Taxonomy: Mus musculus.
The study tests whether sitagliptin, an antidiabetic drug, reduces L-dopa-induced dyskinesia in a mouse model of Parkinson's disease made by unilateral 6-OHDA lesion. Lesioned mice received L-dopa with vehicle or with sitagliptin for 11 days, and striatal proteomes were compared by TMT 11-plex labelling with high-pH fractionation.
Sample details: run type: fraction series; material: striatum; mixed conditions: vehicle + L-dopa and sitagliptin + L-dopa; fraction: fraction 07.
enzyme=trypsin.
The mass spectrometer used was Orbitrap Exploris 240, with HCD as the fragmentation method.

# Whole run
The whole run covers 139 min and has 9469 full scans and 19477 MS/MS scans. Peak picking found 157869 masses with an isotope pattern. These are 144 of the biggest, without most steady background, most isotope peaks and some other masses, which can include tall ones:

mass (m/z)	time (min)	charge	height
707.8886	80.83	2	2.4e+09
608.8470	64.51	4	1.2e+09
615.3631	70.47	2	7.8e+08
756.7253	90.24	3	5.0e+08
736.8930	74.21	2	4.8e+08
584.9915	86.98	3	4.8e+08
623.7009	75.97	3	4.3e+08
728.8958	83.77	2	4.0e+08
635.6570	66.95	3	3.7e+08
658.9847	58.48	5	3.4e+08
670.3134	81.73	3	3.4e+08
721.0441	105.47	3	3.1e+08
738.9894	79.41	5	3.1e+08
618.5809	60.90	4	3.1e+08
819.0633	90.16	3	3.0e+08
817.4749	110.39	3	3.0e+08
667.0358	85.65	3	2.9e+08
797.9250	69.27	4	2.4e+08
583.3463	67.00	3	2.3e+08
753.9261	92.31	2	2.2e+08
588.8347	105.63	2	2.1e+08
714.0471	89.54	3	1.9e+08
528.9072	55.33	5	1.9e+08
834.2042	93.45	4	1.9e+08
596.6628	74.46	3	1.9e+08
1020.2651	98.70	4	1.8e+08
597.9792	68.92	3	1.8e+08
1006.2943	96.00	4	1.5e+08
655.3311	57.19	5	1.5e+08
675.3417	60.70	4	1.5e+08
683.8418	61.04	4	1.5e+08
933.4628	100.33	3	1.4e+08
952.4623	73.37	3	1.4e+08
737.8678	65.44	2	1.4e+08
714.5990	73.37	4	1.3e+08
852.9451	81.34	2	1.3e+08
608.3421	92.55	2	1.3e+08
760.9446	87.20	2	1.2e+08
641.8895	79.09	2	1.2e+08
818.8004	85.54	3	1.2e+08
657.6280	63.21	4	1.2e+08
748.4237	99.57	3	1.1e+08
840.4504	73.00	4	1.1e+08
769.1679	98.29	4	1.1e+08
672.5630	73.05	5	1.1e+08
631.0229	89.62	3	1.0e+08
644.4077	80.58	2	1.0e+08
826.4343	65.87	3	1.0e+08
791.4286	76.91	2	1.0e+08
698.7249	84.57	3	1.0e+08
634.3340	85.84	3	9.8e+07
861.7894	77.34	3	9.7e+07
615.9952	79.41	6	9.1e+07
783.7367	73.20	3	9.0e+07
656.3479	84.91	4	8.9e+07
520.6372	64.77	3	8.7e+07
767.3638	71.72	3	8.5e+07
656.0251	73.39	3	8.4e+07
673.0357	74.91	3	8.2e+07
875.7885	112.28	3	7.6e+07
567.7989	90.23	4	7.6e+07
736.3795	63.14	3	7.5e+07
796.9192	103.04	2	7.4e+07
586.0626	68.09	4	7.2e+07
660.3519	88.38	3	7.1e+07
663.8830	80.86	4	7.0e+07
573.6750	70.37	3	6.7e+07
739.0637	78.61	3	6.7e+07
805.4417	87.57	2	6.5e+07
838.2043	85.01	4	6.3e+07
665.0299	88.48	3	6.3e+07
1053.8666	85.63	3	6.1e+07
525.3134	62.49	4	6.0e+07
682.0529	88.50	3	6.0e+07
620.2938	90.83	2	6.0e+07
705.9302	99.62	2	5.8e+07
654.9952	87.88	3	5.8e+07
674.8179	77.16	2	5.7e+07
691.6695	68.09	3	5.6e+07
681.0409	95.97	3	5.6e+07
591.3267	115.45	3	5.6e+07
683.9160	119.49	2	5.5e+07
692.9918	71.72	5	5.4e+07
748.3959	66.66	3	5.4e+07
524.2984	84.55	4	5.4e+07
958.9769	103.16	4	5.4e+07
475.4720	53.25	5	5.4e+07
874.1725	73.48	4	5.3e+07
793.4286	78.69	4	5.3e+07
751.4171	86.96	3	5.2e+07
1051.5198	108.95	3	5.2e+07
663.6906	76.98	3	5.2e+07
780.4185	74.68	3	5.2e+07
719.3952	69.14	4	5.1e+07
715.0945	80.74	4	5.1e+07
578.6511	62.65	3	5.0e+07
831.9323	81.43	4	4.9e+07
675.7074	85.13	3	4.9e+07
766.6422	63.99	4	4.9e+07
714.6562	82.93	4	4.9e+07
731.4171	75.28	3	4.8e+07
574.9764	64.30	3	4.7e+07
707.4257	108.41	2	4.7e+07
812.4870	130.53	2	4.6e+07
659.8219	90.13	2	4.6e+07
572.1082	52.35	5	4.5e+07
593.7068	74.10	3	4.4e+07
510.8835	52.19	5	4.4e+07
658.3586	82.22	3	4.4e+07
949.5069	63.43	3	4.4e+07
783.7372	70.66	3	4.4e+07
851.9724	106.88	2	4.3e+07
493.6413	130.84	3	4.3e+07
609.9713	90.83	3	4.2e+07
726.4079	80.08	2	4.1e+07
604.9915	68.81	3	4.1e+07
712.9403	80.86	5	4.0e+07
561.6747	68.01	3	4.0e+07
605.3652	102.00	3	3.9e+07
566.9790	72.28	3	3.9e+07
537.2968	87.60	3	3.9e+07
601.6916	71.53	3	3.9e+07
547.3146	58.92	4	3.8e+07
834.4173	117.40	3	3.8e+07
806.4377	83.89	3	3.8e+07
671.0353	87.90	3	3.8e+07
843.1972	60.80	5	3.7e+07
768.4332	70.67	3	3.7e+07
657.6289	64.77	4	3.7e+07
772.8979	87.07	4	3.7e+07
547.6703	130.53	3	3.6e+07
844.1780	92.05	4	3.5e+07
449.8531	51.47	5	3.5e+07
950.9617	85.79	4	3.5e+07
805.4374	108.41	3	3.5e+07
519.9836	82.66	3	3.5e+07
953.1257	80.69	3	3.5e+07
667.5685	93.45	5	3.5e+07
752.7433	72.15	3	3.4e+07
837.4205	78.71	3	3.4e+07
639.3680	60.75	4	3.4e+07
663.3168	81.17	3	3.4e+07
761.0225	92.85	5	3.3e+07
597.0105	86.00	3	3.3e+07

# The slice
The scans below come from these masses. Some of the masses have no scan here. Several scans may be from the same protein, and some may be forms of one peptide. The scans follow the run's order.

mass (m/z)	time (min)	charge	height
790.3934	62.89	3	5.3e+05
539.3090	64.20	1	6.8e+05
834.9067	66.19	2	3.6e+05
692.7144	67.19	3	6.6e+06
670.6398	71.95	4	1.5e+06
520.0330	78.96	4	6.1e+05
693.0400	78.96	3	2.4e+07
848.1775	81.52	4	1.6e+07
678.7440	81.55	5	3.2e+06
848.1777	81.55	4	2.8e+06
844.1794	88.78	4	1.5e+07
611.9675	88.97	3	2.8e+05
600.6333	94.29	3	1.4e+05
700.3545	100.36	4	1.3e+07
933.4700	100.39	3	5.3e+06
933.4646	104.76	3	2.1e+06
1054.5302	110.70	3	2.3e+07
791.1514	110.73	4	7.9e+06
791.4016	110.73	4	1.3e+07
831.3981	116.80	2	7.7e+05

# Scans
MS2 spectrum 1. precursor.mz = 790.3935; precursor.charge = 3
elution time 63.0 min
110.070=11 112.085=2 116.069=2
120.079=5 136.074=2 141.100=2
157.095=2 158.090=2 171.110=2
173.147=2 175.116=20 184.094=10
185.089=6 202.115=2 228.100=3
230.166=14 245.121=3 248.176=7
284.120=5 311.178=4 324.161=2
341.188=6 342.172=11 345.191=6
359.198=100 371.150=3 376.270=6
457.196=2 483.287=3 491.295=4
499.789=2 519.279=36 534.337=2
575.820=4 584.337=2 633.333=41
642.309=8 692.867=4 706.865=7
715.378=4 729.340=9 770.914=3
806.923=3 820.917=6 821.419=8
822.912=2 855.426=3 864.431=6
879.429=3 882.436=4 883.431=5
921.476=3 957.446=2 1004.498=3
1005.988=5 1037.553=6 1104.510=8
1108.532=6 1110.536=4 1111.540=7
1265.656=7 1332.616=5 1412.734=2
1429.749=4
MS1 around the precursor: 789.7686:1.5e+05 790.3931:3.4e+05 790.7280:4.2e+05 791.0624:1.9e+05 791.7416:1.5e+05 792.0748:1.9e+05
Sequences that fit:
1. (tmt)-DGK(tmt)YDLDFK(succ)SPADPSR 0.90
Source protein: Gamma-enolase (Eno2, P17183)
Peak annotations:
110.070=11[none] 112.085=2[imm. R-NH3] 116.069=2[none]
120.079=5[imm. F] 136.074=2[imm. Y] 141.100=2[none]
157.095=2[internal SP-CO] 158.090=2[y1-NH3] 171.110=2[none]
173.147=2[none] 175.116=20[y1] 184.094=10[none]
185.089=6[internal SP] 202.115=2[none] 228.100=3[none]
230.166=14[cleaved tag] 245.121=3[y2-NH3] 248.176=7[none]
284.120=5[internal PAD] 311.178=4[none] 324.161=2[none]
341.188=6[y3-H2O] 342.172=11[y3-NH3] 345.191=6[b1]
359.198=100[y3] 371.150=3[internal SPAD] 376.270=6[none]
457.196=2[y4-NH3] 483.287=3[none] 491.295=4[none]
499.789=2[none] 519.279=36[b5^2] 534.337=2[none]
575.820=4[b6^2] 584.337=2[none] 633.333=41[b7^2]
642.309=8[y6] 692.867=4[none] 706.865=7[b8^2]
715.378=4[none] 729.340=9[y7] 770.914=3[none]
806.923=3[none] 820.917=6[b9^2] 821.419=8[b9^2+i]
822.912=2[none] 855.426=3[b10-H2O^2] 864.431=6[b10^2]
879.429=3[none] 882.436=4[none] 883.431=5[none]
921.476=3[none] 957.446=2[y8] 1004.498=3[none]
1005.988=5[b13^2] 1037.553=6[b5] 1104.510=8[y9]
1108.532=6[none] 1110.536=4[none] 1111.540=7[none]
1265.656=7[b7] 1332.616=5[y11] 1412.734=2[b8]
1429.749=4[none]

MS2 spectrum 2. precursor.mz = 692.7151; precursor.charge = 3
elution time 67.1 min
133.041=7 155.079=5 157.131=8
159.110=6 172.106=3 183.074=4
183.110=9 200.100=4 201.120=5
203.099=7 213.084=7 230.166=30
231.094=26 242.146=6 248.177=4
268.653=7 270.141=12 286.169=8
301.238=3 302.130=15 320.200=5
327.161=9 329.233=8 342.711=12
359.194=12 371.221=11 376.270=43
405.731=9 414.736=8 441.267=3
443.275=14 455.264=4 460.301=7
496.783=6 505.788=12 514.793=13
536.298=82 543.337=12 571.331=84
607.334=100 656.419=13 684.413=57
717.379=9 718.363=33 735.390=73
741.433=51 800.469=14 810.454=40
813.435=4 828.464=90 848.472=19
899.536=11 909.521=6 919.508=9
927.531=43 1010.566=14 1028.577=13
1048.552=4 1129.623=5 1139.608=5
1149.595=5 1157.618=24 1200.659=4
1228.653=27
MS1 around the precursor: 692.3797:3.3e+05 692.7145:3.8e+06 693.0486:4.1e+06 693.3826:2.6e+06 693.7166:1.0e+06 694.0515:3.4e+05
Sequences that fit:
1. (tmt)-VNQIGSVTEAIQAC(cam)K(tmt) 0.99
Source protein: Gamma-enolase (Eno2, P17183)
Peak annotations:
133.041=7[imm. C(cam)] 155.079=5[none] 157.131=8[none]
159.110=6[none] 172.106=3[internal QA-CO] 183.074=4[none]
183.110=9[internal VT-H2O] 200.100=4[internal QA] 201.120=5[internal VT]
203.099=7[internal TE-CO] 213.084=7[internal TE-H2O] 230.166=30[cleaved tag]
231.094=26[internal TE] 242.146=6[internal QI] 248.177=4[none]
268.653=7[y2^2] 270.141=12[none] 286.169=8[none]
301.238=3[a1] 302.130=15[internal TEA] 320.200=5[none]
327.161=9[none] 329.233=8[b1] 342.711=12[none]
359.194=12[none] 371.221=11[none] 376.270=43[y1]
405.731=9[none] 414.736=8[none] 441.267=3[none]
443.275=14[b2] 455.264=4[none] 460.301=7[none]
496.783=6[none] 505.788=12[none] 514.793=13[none]
536.298=82[y2] 543.337=12[a3] 571.331=84[b3]
607.334=100[y3] 656.419=13[a4] 684.413=57[b4]
717.379=9[y4-H2O] 718.363=33[y4-NH3] 735.390=73[y4]
741.433=51[b5] 800.469=14[a6] 810.454=40[b6-H2O]
813.435=4[none] 828.464=90[b6] 848.472=19[y5]
899.536=11[a7] 909.521=6[b7-H2O] 919.508=9[y6]
927.531=43[b7] 1010.566=14[b8-H2O] 1028.577=13[b8]
1048.552=4[y7] 1129.623=5[a9] 1139.608=5[b9-H2O]
1149.595=5[y8] 1157.618=24[b9] 1200.659=4[a10]
1228.653=27[b10]

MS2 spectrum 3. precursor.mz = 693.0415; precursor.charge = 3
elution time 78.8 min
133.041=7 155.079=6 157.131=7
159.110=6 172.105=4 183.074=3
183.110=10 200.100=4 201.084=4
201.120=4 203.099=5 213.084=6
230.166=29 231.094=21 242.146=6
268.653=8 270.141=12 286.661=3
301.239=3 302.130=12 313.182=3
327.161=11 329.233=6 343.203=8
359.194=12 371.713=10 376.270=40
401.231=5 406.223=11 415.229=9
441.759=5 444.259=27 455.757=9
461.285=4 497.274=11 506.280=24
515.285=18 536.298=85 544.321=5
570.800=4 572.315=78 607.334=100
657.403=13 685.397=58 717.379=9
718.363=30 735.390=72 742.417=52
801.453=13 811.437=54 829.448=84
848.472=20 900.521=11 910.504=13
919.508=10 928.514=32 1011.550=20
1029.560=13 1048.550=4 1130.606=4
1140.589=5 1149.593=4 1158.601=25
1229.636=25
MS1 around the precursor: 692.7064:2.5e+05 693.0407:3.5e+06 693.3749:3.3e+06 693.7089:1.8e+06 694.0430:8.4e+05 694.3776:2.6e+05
Compared with scan 2, this peptide measures about 0.98 Da heavier. Recurring here: scan 2's y2, y2^2, y3, y4, y5, y6, y7 and y8. Shifted by that mass: scan 2's b2 to 444.26, b3 to 572.32, b4 to 685.40, b5 to 742.42, b6 to 829.45.
Sequences that fit:
1. (tmt)-VN(deam)QIGSVTEAIQAC(cam)K(tmt) 0.99
Source protein: Gamma-enolase (Eno2, P17183)
Peak annotations:
133.041=7[imm. C(cam)] 155.079=6[none] 157.131=7[none]
159.110=6[none] 172.105=4[internal QA-CO] 183.074=3[internal EA-H2O]
183.110=10[internal VT-H2O] 200.100=4[internal QA] 201.084=4[internal EA]
201.120=4[internal VT] 203.099=5[internal TE-CO] 213.084=6[internal TE-H2O]
230.166=29[cleaved tag] 231.094=21[internal TE] 242.146=6[internal QI]
268.653=8[y2^2] 270.141=12[none] 286.661=3[none]
301.239=3[a1] 302.130=12[internal TEA] 313.182=3[internal AIQ]
327.161=11[none] 329.233=6[b1] 343.203=8[none]
359.194=12[none] 371.713=10[none] 376.270=40[y1]
401.231=5[none] 406.223=11[none] 415.229=9[none]
441.759=5[none] 444.259=27[b2] 455.757=9[none]
461.285=4[none] 497.274=11[none] 506.280=24[none]
515.285=18[none] 536.298=85[y2] 544.321=5[a3]
570.800=4[none] 572.315=78[b3] 607.334=100[y3]
657.403=13[a4] 685.397=58[b4] 717.379=9[y4-H2O]
718.363=30[y4-NH3] 735.390=72[y4] 742.417=52[b5]
801.453=13[a6] 811.437=54[b6-H2O] 829.448=84[b6]
848.472=20[y5] 900.521=11[a7] 910.504=13[b7-H2O]
919.508=10[y6] 928.514=32[b7] 1011.550=20[b8-H2O]
1029.560=13[b8] 1048.550=4[y7] 1130.606=4[a9]
1140.589=5[b9-H2O] 1149.593=4[y8] 1158.601=25[b9]
1229.636=25[b10]

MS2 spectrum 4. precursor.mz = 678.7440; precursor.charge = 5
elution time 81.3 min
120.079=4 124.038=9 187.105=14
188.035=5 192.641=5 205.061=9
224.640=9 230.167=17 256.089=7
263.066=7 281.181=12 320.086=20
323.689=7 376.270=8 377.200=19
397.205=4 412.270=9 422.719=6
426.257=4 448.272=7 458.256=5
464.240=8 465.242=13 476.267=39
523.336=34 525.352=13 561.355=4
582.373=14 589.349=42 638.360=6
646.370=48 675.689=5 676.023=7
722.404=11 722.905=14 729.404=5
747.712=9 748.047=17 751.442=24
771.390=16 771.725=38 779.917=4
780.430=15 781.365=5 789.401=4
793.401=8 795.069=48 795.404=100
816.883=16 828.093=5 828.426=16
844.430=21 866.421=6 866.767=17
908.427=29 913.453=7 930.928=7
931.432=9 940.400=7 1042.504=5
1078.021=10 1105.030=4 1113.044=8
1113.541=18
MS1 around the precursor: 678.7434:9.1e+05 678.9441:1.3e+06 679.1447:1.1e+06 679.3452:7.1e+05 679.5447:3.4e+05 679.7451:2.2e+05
Sequences that fit:
1. (tmt)-M(ox)VIGM(ox)DVAASEFYRDGK(tmt)YDLDFK(tmt) 0.99
Source protein: Gamma-enolase (Eno2, P17183)
Peak annotations:
120.079=4[imm. F] 124.038=9[none] 187.105=14[none]
188.035=5[none] 192.641=5[none] 205.061=9[internal GM(ox)]
224.640=9[none] 230.167=17[cleaved tag] 256.089=7[none]
263.066=7[internal M(ox)D] 281.181=12[none] 320.086=20[internal GM(ox)D]
323.689=7[none] 376.270=8[y1] 377.200=19[b1]
397.205=4[none] 412.270=9[b2-CH4SO] 422.719=6[none]
426.257=4[none] 448.272=7[a2] 458.256=5[b2-H2O]
464.240=8[none] 465.242=13[none] 476.267=39[b2]
523.336=34[y2] 525.352=13[b3-CH4SO] 561.355=4[a3]
582.373=14[b4-CH4SO] 589.349=42[b3] 638.360=6[y3]
646.370=48[b4] 675.689=5[y12^3] 676.023=7[y12^3+i]
722.404=11[y8^2] 722.905=14[y8^2+i] 729.404=5[b5-CH4SO]
747.712=9[y14^3] 748.047=17[y14^3+i] 751.442=24[y4]
771.390=16[y15^3] 771.725=38[y15^3+i] 779.917=4[y9^2]
780.430=15[none] 781.365=5[none] 789.401=4[none]
793.401=8[b5] 795.069=48[y16^3] 795.404=100[y16^3+i]
816.883=16[none] 828.093=5[y17^3] 828.426=16[none]
844.430=21[b6-CH4SO] 866.421=6[none] 866.767=17[none]
908.427=29[b6] 913.453=7[none] 930.928=7[none]
931.432=9[none] 940.400=7[none] 1042.504=5[none]
1078.021=10[none] 1105.030=4[none] 1113.044=8[none]
1113.541=18[none]

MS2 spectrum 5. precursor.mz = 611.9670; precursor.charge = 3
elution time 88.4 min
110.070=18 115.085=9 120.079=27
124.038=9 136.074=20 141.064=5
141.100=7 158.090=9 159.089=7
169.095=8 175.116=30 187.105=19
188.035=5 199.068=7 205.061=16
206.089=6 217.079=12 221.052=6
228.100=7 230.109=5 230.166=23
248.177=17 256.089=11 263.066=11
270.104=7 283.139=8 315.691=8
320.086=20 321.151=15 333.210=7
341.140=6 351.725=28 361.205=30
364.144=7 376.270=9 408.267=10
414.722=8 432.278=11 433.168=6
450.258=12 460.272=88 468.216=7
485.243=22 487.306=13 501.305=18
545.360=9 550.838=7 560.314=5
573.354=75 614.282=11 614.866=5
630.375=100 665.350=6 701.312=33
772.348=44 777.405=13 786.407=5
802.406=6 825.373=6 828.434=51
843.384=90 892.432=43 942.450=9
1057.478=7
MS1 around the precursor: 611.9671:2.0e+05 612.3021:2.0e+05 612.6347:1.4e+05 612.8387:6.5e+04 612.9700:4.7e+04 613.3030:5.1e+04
Sequences that fit:
1. (tmt)-MVIGM(ox)DVAASEFYR 0.99
Source protein: Gamma-enolase (Eno2, P17183)
Peak annotations:
110.070=18[none] 115.085=9[none] 120.079=27[imm. F]
124.038=9[none] 136.074=20[imm. Y] 141.064=5[none]
141.100=7[none] 158.090=9[y1-NH3] 159.089=7[none]
169.095=8[none] 175.116=30[y1] 187.105=19[none]
188.035=5[none] 199.068=7[internal SE-H2O] 205.061=16[internal GM(ox)]
206.089=6[none] 217.079=12[internal SE] 221.052=6[none]
228.100=7[none] 230.109=5[internal AAS] 230.166=23[cleaved tag]
248.177=17[none] 256.089=11[none] 263.066=11[internal M(ox)D]
270.104=7[none] 283.139=8[none] 315.691=8[none]
320.086=20[internal GM(ox)D] 321.151=15[y2-NH3] 333.210=7[a1]
341.140=6[none] 351.725=28[none] 361.205=30[b1]
364.144=7[internal SEF] 376.270=9[none] 408.267=10[none]
414.722=8[none] 432.278=11[a2] 433.168=6[internal IGM(ox)D]
450.258=12[none] 460.272=88[b2] 468.216=7[y3-NH3]
485.243=22[y3] 487.306=13[none] 501.305=18[none]
545.360=9[a3] 550.838=7[none] 560.314=5[none]
573.354=75[b3] 614.282=11[y4] 614.866=5[none]
630.375=100[b4] 665.350=6[none] 701.312=33[y5]
772.348=44[y6] 777.405=13[b5] 786.407=5[none]
802.406=6[none] 825.373=6[y7-H2O] 828.434=51[b6-CH4SO]
843.384=90[y7] 892.432=43[b6] 942.450=9[y8]
1057.478=7[y9]

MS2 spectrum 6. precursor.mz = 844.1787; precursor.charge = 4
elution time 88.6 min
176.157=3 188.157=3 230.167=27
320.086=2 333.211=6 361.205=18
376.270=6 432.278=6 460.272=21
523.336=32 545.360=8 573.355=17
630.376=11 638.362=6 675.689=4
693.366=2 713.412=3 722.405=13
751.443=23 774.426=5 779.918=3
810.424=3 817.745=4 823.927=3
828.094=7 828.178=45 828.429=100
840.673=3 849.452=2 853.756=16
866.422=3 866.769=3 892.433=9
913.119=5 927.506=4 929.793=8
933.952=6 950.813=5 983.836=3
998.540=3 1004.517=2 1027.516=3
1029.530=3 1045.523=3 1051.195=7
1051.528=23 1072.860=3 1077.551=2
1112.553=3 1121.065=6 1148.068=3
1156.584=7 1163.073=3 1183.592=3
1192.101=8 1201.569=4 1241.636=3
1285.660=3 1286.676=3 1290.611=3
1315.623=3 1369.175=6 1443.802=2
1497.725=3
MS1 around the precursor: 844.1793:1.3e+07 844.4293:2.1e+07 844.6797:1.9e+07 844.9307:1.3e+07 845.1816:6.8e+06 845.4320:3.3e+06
Relative to scan 4, this peptide measures about 16.00 Da lighter. The peaks in common include that scan's y1, y2, y3, y4, y8^2, y9^2, y12^3 and y17^3. Moved by the same mass: scan 4's b1 to 361.21, b2 to 460.27, b3 to 573.36, b4 to 630.38, b6 to 892.43.
Sequences that fit:
1. (tmt)-MVIGM(ox)DVAASEFYRDGK(tmt)YDLDFK(tmt) 0.99
Source protein: Gamma-enolase (Eno2, P17183)
Peak annotations:
176.157=3[none] 188.157=3[none] 230.167=27[cleaved tag]
320.086=2[internal GM(ox)D] 333.211=6[a1] 361.205=18[b1]
376.270=6[y1] 432.278=6[a2] 460.272=21[b2]
523.336=32[y2] 545.360=8[a3] 573.355=17[b3]
630.376=11[b4] 638.362=6[y3] 675.689=4[y12^3]
693.366=2[internal DGK(tmt)Y] 713.412=3[b5-CH4SO] 722.405=13[y8^2]
751.443=23[y4] 774.426=5[none] 779.918=3[y9^2]
810.424=3[none] 817.745=4[none] 823.927=3[none]
828.094=7[y17^3] 828.178=45[precursor-CH4SO^4] 828.429=100[precursor-CH4SO^4+i]
840.673=3[none] 849.452=2[none] 853.756=16[none]
866.422=3[none] 866.769=3[none] 892.433=9[b6]
913.119=5[none] 927.506=4[b7-CH4SO] 929.793=8[none]
933.952=6[none] 950.813=5[none] 983.836=3[none]
998.540=3[b8-CH4SO] 1004.517=2[y12-NH3^2] 1027.516=3[none]
1029.530=3[y6] 1045.523=3[none] 1051.195=7[none]
1051.528=23[none] 1072.860=3[none] 1077.551=2[y13^2]
1112.553=3[y14-NH3^2] 1121.065=6[y14^2] 1148.068=3[y15-NH3^2]
1156.584=7[y15^2] 1163.073=3[none] 1183.592=3[y16-NH3^2]
1192.101=8[y16^2] 1201.569=4[none] 1241.636=3[y17^2]
1285.660=3[none] 1286.676=3[none] 1290.611=3[none]
1315.623=3[none] 1369.175=6[none] 1443.802=2[y8]
1497.725=3[none]

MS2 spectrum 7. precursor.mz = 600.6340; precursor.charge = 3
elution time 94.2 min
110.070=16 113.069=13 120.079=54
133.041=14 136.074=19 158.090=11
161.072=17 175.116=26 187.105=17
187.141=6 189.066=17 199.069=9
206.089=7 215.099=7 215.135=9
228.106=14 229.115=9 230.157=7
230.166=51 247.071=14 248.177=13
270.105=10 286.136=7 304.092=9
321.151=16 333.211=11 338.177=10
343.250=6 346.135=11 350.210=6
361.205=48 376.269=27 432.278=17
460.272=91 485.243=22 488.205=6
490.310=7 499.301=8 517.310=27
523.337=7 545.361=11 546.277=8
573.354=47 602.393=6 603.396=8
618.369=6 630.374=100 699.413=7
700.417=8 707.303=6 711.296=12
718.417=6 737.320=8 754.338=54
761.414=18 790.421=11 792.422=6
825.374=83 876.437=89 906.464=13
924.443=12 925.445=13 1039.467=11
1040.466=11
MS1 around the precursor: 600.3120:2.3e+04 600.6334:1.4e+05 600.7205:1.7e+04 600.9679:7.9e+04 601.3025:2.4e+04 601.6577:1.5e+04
Relative to scan 5, this peptide measures about 34.00 Da lighter. The peaks in common include scan 5's b1, b2, b3, b4, y1 and y3.
Sequences that fit:
1. (tmt)-MVIGMDVAAS(-h2o)EFYR 0.70
2. (tmt)-MVIGMDVAASE(-h2o)FYR 0.20
These differ only in where the modification sits.
Source protein: Gamma-enolase (Eno2, P17183)
Peak annotations (first sequence):
110.070=16[none] 113.069=13[none] 120.079=54[imm. F]
133.041=14[none] 136.074=19[imm. Y] 158.090=11[y1-NH3]
161.072=17[internal GM-CO] 175.116=26[y1] 187.105=17[internal DV-CO]
187.141=6[none] 189.066=17[internal GM] 199.069=9[internal S(-h2o)E]
206.089=7[none] 215.099=7[internal DV] 215.135=9[none]
228.106=14[none] 229.115=9[none] 230.157=7[none]
230.166=51[cleaved tag] 247.071=14[internal MD] 248.177=13[none]
270.105=10[internal AS(-h2o)E] 286.136=7[internal DVA] 304.092=9[internal GMD]
321.151=16[y2-NH3] 333.211=11[a1] 338.177=10[y2]
343.250=6[none] 346.135=11[internal MDV] 350.210=6[none]
361.205=48[b1] 376.269=27[none] 432.278=17[a2]
460.272=91[b2] 485.243=22[y3] 488.205=6[none]
490.310=7[none] 499.301=8[none] 517.310=27[none]
523.337=7[none] 545.361=11[a3] 546.277=8[none]
573.354=47[b3] 602.393=6[none] 603.396=8[none]
618.369=6[none] 630.374=100[b4] 699.413=7[none]
700.417=8[none] 707.303=6[none] 711.296=12[none]
718.417=6[none] 737.320=8[y6-NH3] 754.338=54[y6]
761.414=18[b5] 790.421=11[none] 792.422=6[none]
825.374=83[y7] 876.437=89[b6] 906.464=13[none]
924.443=12[y8] 925.445=13[y8+i] 1039.467=11[y9]
1040.466=11[y9+i]

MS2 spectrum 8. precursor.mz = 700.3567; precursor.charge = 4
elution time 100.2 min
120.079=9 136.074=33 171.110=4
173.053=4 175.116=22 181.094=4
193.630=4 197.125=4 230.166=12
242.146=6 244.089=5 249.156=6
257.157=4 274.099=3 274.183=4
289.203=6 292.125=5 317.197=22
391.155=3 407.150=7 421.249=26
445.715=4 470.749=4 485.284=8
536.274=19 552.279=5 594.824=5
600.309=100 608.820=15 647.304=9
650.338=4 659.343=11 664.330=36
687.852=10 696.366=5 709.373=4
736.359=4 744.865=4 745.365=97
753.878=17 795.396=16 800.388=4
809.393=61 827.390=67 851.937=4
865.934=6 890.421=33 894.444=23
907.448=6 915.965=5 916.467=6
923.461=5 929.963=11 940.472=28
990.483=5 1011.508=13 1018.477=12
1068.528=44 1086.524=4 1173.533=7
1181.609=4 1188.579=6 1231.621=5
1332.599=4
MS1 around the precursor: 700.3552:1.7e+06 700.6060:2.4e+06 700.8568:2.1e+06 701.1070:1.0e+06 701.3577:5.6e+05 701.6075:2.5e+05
Sequences that fit:
1. (tmt)-SPADPSRYITGDQLGALYQDFVR 0.99
Source protein: Gamma-enolase (Eno2, P17183)
Peak annotations:
120.079=9[imm. F] 136.074=33[imm. Y] 171.110=4[internal LG]
173.053=4[internal GD] 175.116=22[y1] 181.094=4[none]
193.630=4[none] 197.125=4[none] 230.166=12[cleaved tag]
242.146=6[internal QL] 244.089=5[internal DQ] 249.156=6[none]
257.157=4[y2-NH3] 274.099=3[internal TGD] 274.183=4[y2]
289.203=6[a1] 292.125=5[internal YQ] 317.197=22[b1]
391.155=3[internal QDF] 407.150=7[internal YQD] 421.249=26[y3]
445.715=4[none] 470.749=4[b7^2] 485.284=8[b3]
536.274=19[y4] 552.279=5[b8^2] 594.824=5[none]
600.309=100[b4] 608.820=15[b9^2] 647.304=9[y5-NH3]
650.338=4[b10-H2O^2] 659.343=11[b10^2] 664.330=36[y5]
687.852=10[b11^2] 696.366=5[none] 709.373=4[none]
736.359=4[b12-H2O^2] 744.865=4[none] 745.365=97[b12^2]
753.878=17[none] 795.396=16[none] 800.388=4[b13-H2O^2]
809.393=61[b13^2] 827.390=67[y6] 851.937=4[none]
865.934=6[b14^2] 890.421=33[none] 894.444=23[b15^2]
907.448=6[none] 915.965=5[none] 916.467=6[none]
923.461=5[b7-NH3] 929.963=11[b16^2] 940.472=28[y7]
990.483=5[none] 1011.508=13[y8] 1018.477=12[none]
1068.528=44[y9] 1086.524=4[b8-NH3] 1173.533=7[none]
1181.609=4[y10] 1188.579=6[none] 1231.621=5[none]
1332.599=4[none]

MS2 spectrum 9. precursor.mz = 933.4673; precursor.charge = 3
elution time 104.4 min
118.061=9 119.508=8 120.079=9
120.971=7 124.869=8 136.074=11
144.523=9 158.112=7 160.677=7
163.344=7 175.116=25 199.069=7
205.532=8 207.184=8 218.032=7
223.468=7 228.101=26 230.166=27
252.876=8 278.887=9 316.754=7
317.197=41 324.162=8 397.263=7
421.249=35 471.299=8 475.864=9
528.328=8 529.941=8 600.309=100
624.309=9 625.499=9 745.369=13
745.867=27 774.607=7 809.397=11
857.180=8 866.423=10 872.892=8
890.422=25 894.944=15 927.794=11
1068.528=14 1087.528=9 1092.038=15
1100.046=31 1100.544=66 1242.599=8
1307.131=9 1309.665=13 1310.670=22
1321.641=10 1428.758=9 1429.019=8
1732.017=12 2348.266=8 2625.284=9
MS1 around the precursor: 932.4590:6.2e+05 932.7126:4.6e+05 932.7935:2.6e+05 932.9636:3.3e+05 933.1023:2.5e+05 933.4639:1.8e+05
The same neutral mass as scan 8, in a different charge state, but 4 min later. Shared peaks include scan 8's b1, b4, b12^2, b13^2, y1, y3 and y9.
Sequences that fit:
1. (tmt)-SPADPSRYITGDQLGALYQDFVR 0.90
Source protein: Gamma-enolase (Eno2, P17183)
Peak annotations:
118.061=9[none] 119.508=8[none] 120.079=9[imm. F]
120.971=7[none] 124.869=8[none] 136.074=11[imm. Y]
144.523=9[none] 158.112=7[none] 160.677=7[none]
163.344=7[none] 175.116=25[y1] 199.069=7[none]
205.532=8[none] 207.184=8[none] 218.032=7[none]
223.468=7[none] 228.101=26[none] 230.166=27[cleaved tag]
252.876=8[none] 278.887=9[none] 316.754=7[none]
317.197=41[b1] 324.162=8[none] 397.263=7[none]
421.249=35[y3] 471.299=8[none] 475.864=9[none]
528.328=8[none] 529.941=8[none] 600.309=100[b4]
624.309=9[none] 625.499=9[none] 745.369=13[b12^2]
745.867=27[none] 774.607=7[none] 809.397=11[b13^2]
857.180=8[none] 866.423=10[none] 872.892=8[none]
890.422=25[none] 894.944=15[none] 927.794=11[precursor-NH3^3]
1068.528=14[y9] 1087.528=9[none] 1092.038=15[none]
1100.046=31[y19^2] 1100.544=66[y19^2+i] 1242.599=8[none]
1307.131=9[none] 1309.665=13[y11] 1310.670=22[none]
1321.641=10[none] 1428.758=9[none] 1429.019=8[none]
1732.017=12[none] 2348.266=8[none] 2625.284=9[none]

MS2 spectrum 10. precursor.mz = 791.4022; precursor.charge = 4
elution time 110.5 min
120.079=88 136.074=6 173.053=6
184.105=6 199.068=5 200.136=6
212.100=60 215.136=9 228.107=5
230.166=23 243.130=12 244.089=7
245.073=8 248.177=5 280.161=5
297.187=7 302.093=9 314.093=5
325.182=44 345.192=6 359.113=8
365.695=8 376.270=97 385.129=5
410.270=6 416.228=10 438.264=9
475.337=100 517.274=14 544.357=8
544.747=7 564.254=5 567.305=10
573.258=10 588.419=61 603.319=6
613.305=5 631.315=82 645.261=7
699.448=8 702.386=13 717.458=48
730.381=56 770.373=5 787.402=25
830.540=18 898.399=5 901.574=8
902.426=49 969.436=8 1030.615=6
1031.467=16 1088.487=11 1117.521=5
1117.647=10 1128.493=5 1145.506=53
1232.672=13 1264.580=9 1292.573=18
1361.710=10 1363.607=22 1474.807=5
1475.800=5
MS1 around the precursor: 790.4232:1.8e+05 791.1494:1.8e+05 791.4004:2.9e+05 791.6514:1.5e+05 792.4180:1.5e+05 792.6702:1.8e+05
Sequences that fit:
1. (tmt)-DATNVGDEGGFAPNILEN(deam)SEALELVK(tmt) picked at isotope +1 0.85
2. something else 0.15
Source protein: Gamma-enolase (Eno2, P17183)
Peak annotations:
120.079=88[imm. F] 136.074=6[none] 173.053=6[internal GD]
184.105=6[internal PN-CO] 199.068=5[none] 200.136=6[none]
212.100=60[internal PN] 215.136=9[internal LE-CO] 228.107=5[none]
230.166=23[cleaved tag] 243.130=12[internal LE] 244.089=7[internal EGG]
245.073=8[internal DE] 248.177=5[none] 280.161=5[none]
297.187=7[none] 302.093=9[internal GDE] 314.093=5[none]
325.182=44[internal PNI] 345.192=6[b1] 359.113=8[internal GDEG]
365.695=8[none] 376.270=97[y1] 385.129=5[none]
410.270=6[none] 416.228=10[b2] 438.264=9[internal PNIL]
475.337=100[y2] 517.274=14[b3] 544.357=8[none]
544.747=7[none] 564.254=5[none] 567.305=10[internal PNILE]
573.258=10[none] 588.419=61[y3] 603.319=6[a4]
613.305=5[b4-H2O] 631.315=82[b4] 645.261=7[none]
699.448=8[y4-H2O] 702.386=13[a5] 717.458=48[y4]
730.381=56[b5] 770.373=5[b6-NH3] 787.402=25[b6]
830.540=18[y5] 898.399=5[none] 901.574=8[y6]
902.426=49[b7] 969.436=8[none] 1030.615=6[y7]
1031.467=16[b8] 1088.487=11[b9] 1117.521=5[a10]
1117.647=10[y8] 1128.493=5[none] 1145.506=53[b10]
1232.672=13[y9] 1264.580=9[a11] 1292.573=18[b11]
1361.710=10[y10] 1363.607=22[b12] 1474.807=5[y11]
1475.800=5[y11+i]

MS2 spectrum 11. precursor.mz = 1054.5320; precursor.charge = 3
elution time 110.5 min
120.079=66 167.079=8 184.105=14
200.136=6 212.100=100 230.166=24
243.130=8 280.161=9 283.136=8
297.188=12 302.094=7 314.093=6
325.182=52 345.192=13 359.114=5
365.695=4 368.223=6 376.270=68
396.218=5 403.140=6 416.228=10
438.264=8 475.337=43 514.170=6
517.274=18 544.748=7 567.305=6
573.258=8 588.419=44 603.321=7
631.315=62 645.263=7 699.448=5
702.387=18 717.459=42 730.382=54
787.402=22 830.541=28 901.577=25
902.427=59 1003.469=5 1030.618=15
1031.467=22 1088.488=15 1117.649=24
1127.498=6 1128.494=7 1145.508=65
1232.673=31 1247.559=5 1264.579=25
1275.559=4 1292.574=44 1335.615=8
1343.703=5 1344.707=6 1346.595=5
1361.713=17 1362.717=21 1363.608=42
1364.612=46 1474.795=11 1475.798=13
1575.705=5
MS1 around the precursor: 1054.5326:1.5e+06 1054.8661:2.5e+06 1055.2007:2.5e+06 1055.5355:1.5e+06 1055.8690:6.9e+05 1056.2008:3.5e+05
Sequences that fit:
1. (tmt)-DATNVGDEGGFAPNILEN(deam)SEALELVK(tmt) 0.99
Source protein: Gamma-enolase (Eno2, P17183)
Peak annotations:
120.079=66[imm. F] 167.079=8[none] 184.105=14[internal PN-CO]
200.136=6[none] 212.100=100[internal PN] 230.166=24[cleaved tag]
243.130=8[internal LE] 280.161=9[none] 283.136=8[internal APN]
297.188=12[none] 302.094=7[internal GDE] 314.093=6[none]
325.182=52[internal PNI] 345.192=13[b1] 359.114=5[internal GDEG]
365.695=4[none] 368.223=6[none] 376.270=68[y1]
396.218=5[internal APNI] 403.140=6[internal N(deam)SEA] 416.228=10[b2]
438.264=8[internal PNIL] 475.337=43[y2] 514.170=6[none]
517.274=18[b3] 544.748=7[none] 567.305=6[internal PNILE]
573.258=8[none] 588.419=44[y3] 603.321=7[a4]
631.315=62[b4] 645.263=7[none] 699.448=5[y4-H2O]
702.387=18[a5] 717.459=42[y4] 730.382=54[b5]
787.402=22[b6] 830.541=28[y5] 901.577=25[y6]
902.427=59[b7] 1003.469=5[a8] 1030.618=15[y7]
1031.467=22[b8] 1088.488=15[b9] 1117.649=24[y8]
1127.498=6[b10-H2O] 1128.494=7[b10-H2O+i] 1145.508=65[b10]
1232.673=31[y9] 1247.559=5[none] 1264.579=25[a11]
1275.559=4[b11-NH3] 1292.574=44[b11] 1335.615=8[a12]
1343.703=5[y10-H2O] 1344.707=6[y10-H2O+i] 1346.595=5[b12-NH3]
1361.713=17[y10] 1362.717=21[y10+i] 1363.608=42[b12]
1364.612=46[b12+i] 1474.795=11[y11] 1475.798=13[y11+i]
1575.705=5[none]

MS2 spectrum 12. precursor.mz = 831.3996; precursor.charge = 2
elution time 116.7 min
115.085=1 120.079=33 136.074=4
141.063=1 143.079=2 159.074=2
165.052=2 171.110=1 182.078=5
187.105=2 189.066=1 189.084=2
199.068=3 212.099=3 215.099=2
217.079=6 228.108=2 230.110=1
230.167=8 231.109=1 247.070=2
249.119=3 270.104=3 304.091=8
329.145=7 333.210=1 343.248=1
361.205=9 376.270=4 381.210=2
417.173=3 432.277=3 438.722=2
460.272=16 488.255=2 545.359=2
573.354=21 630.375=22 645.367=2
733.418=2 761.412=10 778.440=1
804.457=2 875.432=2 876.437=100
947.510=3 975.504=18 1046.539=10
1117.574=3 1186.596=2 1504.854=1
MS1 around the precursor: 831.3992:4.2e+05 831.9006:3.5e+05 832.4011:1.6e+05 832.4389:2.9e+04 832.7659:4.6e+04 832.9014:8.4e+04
Compared with scan 5, this peptide measures about 172.09 Da lighter. Shared peaks include that scan's b1, b2, b3 and b4.
Sequences that fit:
1. (tmt)-MVIGMDVAASEFY 0.99
Source protein: Gamma-enolase (Eno2, P17183)
Peak annotations:
115.085=1[internal AA-CO] 120.079=33[imm. F] 136.074=4[imm. Y]
141.063=1[internal AS-H2O] 143.079=2[internal AA] 159.074=2[internal AS]
165.052=2[none] 171.110=1[internal IG] 182.078=5[y1]
187.105=2[internal DV-CO] 189.066=1[internal GM] 189.084=2[internal SE-CO]
199.068=3[internal SE-H2O] 212.099=3[internal AAS-H2O] 215.099=2[internal DV]
217.079=6[internal SE] 228.108=2[none] 230.110=1[internal AAS]
230.167=8[cleaved tag] 231.109=1[none] 247.070=2[internal MD]
249.119=3[none] 270.104=3[none] 304.091=8[internal GMD]
329.145=7[y2] 333.210=1[a1] 343.248=1[none]
361.205=9[b1] 376.270=4[none] 381.210=2[none]
417.173=3[internal IGMD] 432.277=3[a2] 438.722=2[none]
460.272=16[b2] 488.255=2[none] 545.359=2[a3]
573.354=21[b3] 630.375=22[b4] 645.367=2[none]
733.418=2[a5] 761.412=10[b5] 778.440=1[none]
804.457=2[none] 875.432=2[none] 876.437=100[b6]
947.510=3[a7] 975.504=18[b7] 1046.539=10[b8]
1117.574=3[b9] 1186.596=2[b10-H2O] 1504.854=1[none]

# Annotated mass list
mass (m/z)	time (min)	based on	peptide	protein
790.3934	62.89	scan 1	(tmt)-DGK(tmt)YDLDFK(succ)SPADPSR	Eno2
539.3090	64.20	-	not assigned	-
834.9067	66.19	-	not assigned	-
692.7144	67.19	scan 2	(tmt)-VNQIGSVTEAIQAC(cam)K(tmt)	Eno2
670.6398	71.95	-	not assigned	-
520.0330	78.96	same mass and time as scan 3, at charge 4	(tmt)-VN(deam)QIGSVTEAIQAC(cam)K(tmt)	Eno2
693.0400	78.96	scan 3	(tmt)-VN(deam)QIGSVTEAIQAC(cam)K(tmt)	Eno2
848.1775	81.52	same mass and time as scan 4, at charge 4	(tmt)-M(ox)VIGM(ox)DVAASEFYRDGK(tmt)YDLDFK(tmt)	Eno2
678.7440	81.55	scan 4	(tmt)-M(ox)VIGM(ox)DVAASEFYRDGK(tmt)YDLDFK(tmt)	Eno2
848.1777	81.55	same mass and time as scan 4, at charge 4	(tmt)-M(ox)VIGM(ox)DVAASEFYRDGK(tmt)YDLDFK(tmt)	Eno2
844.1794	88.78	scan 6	(tmt)-MVIGM(ox)DVAASEFYRDGK(tmt)YDLDFK(tmt)	Eno2
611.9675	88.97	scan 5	(tmt)-MVIGM(ox)DVAASEFYR	Eno2
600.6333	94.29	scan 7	(tmt)-MVIGMDVAAS(-h2o)EFYR (site uncertain)	Eno2
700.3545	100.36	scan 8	(tmt)-SPADPSRYITGDQLGALYQDFVR	Eno2
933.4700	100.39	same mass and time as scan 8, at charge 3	(tmt)-SPADPSRYITGDQLGALYQDFVR	Eno2
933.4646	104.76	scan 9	(tmt)-SPADPSRYITGDQLGALYQDFVR	Eno2
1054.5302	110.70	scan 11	(tmt)-DATNVGDEGGFAPNILEN(deam)SEALELVK(tmt)	Eno2
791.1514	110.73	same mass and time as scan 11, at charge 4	(tmt)-DATNVGDEGGFAPNILEN(deam)SEALELVK(tmt)	Eno2
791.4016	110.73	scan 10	(tmt)-DATNVGDEGGFAPNILEN(deam)SEALELVK(tmt) picked at isotope +1	Eno2
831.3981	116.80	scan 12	(tmt)-MVIGMDVAASEFY	Eno2

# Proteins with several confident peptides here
- Scans 1, 2, 3, 4, 5, 6, 7, 8, 9, 10, 11 and 12: 7 peptides of Gamma-enolase (Eno2, P17183). These scans cover residues 203-228, 240-285 and 344-358 of its 434 residues.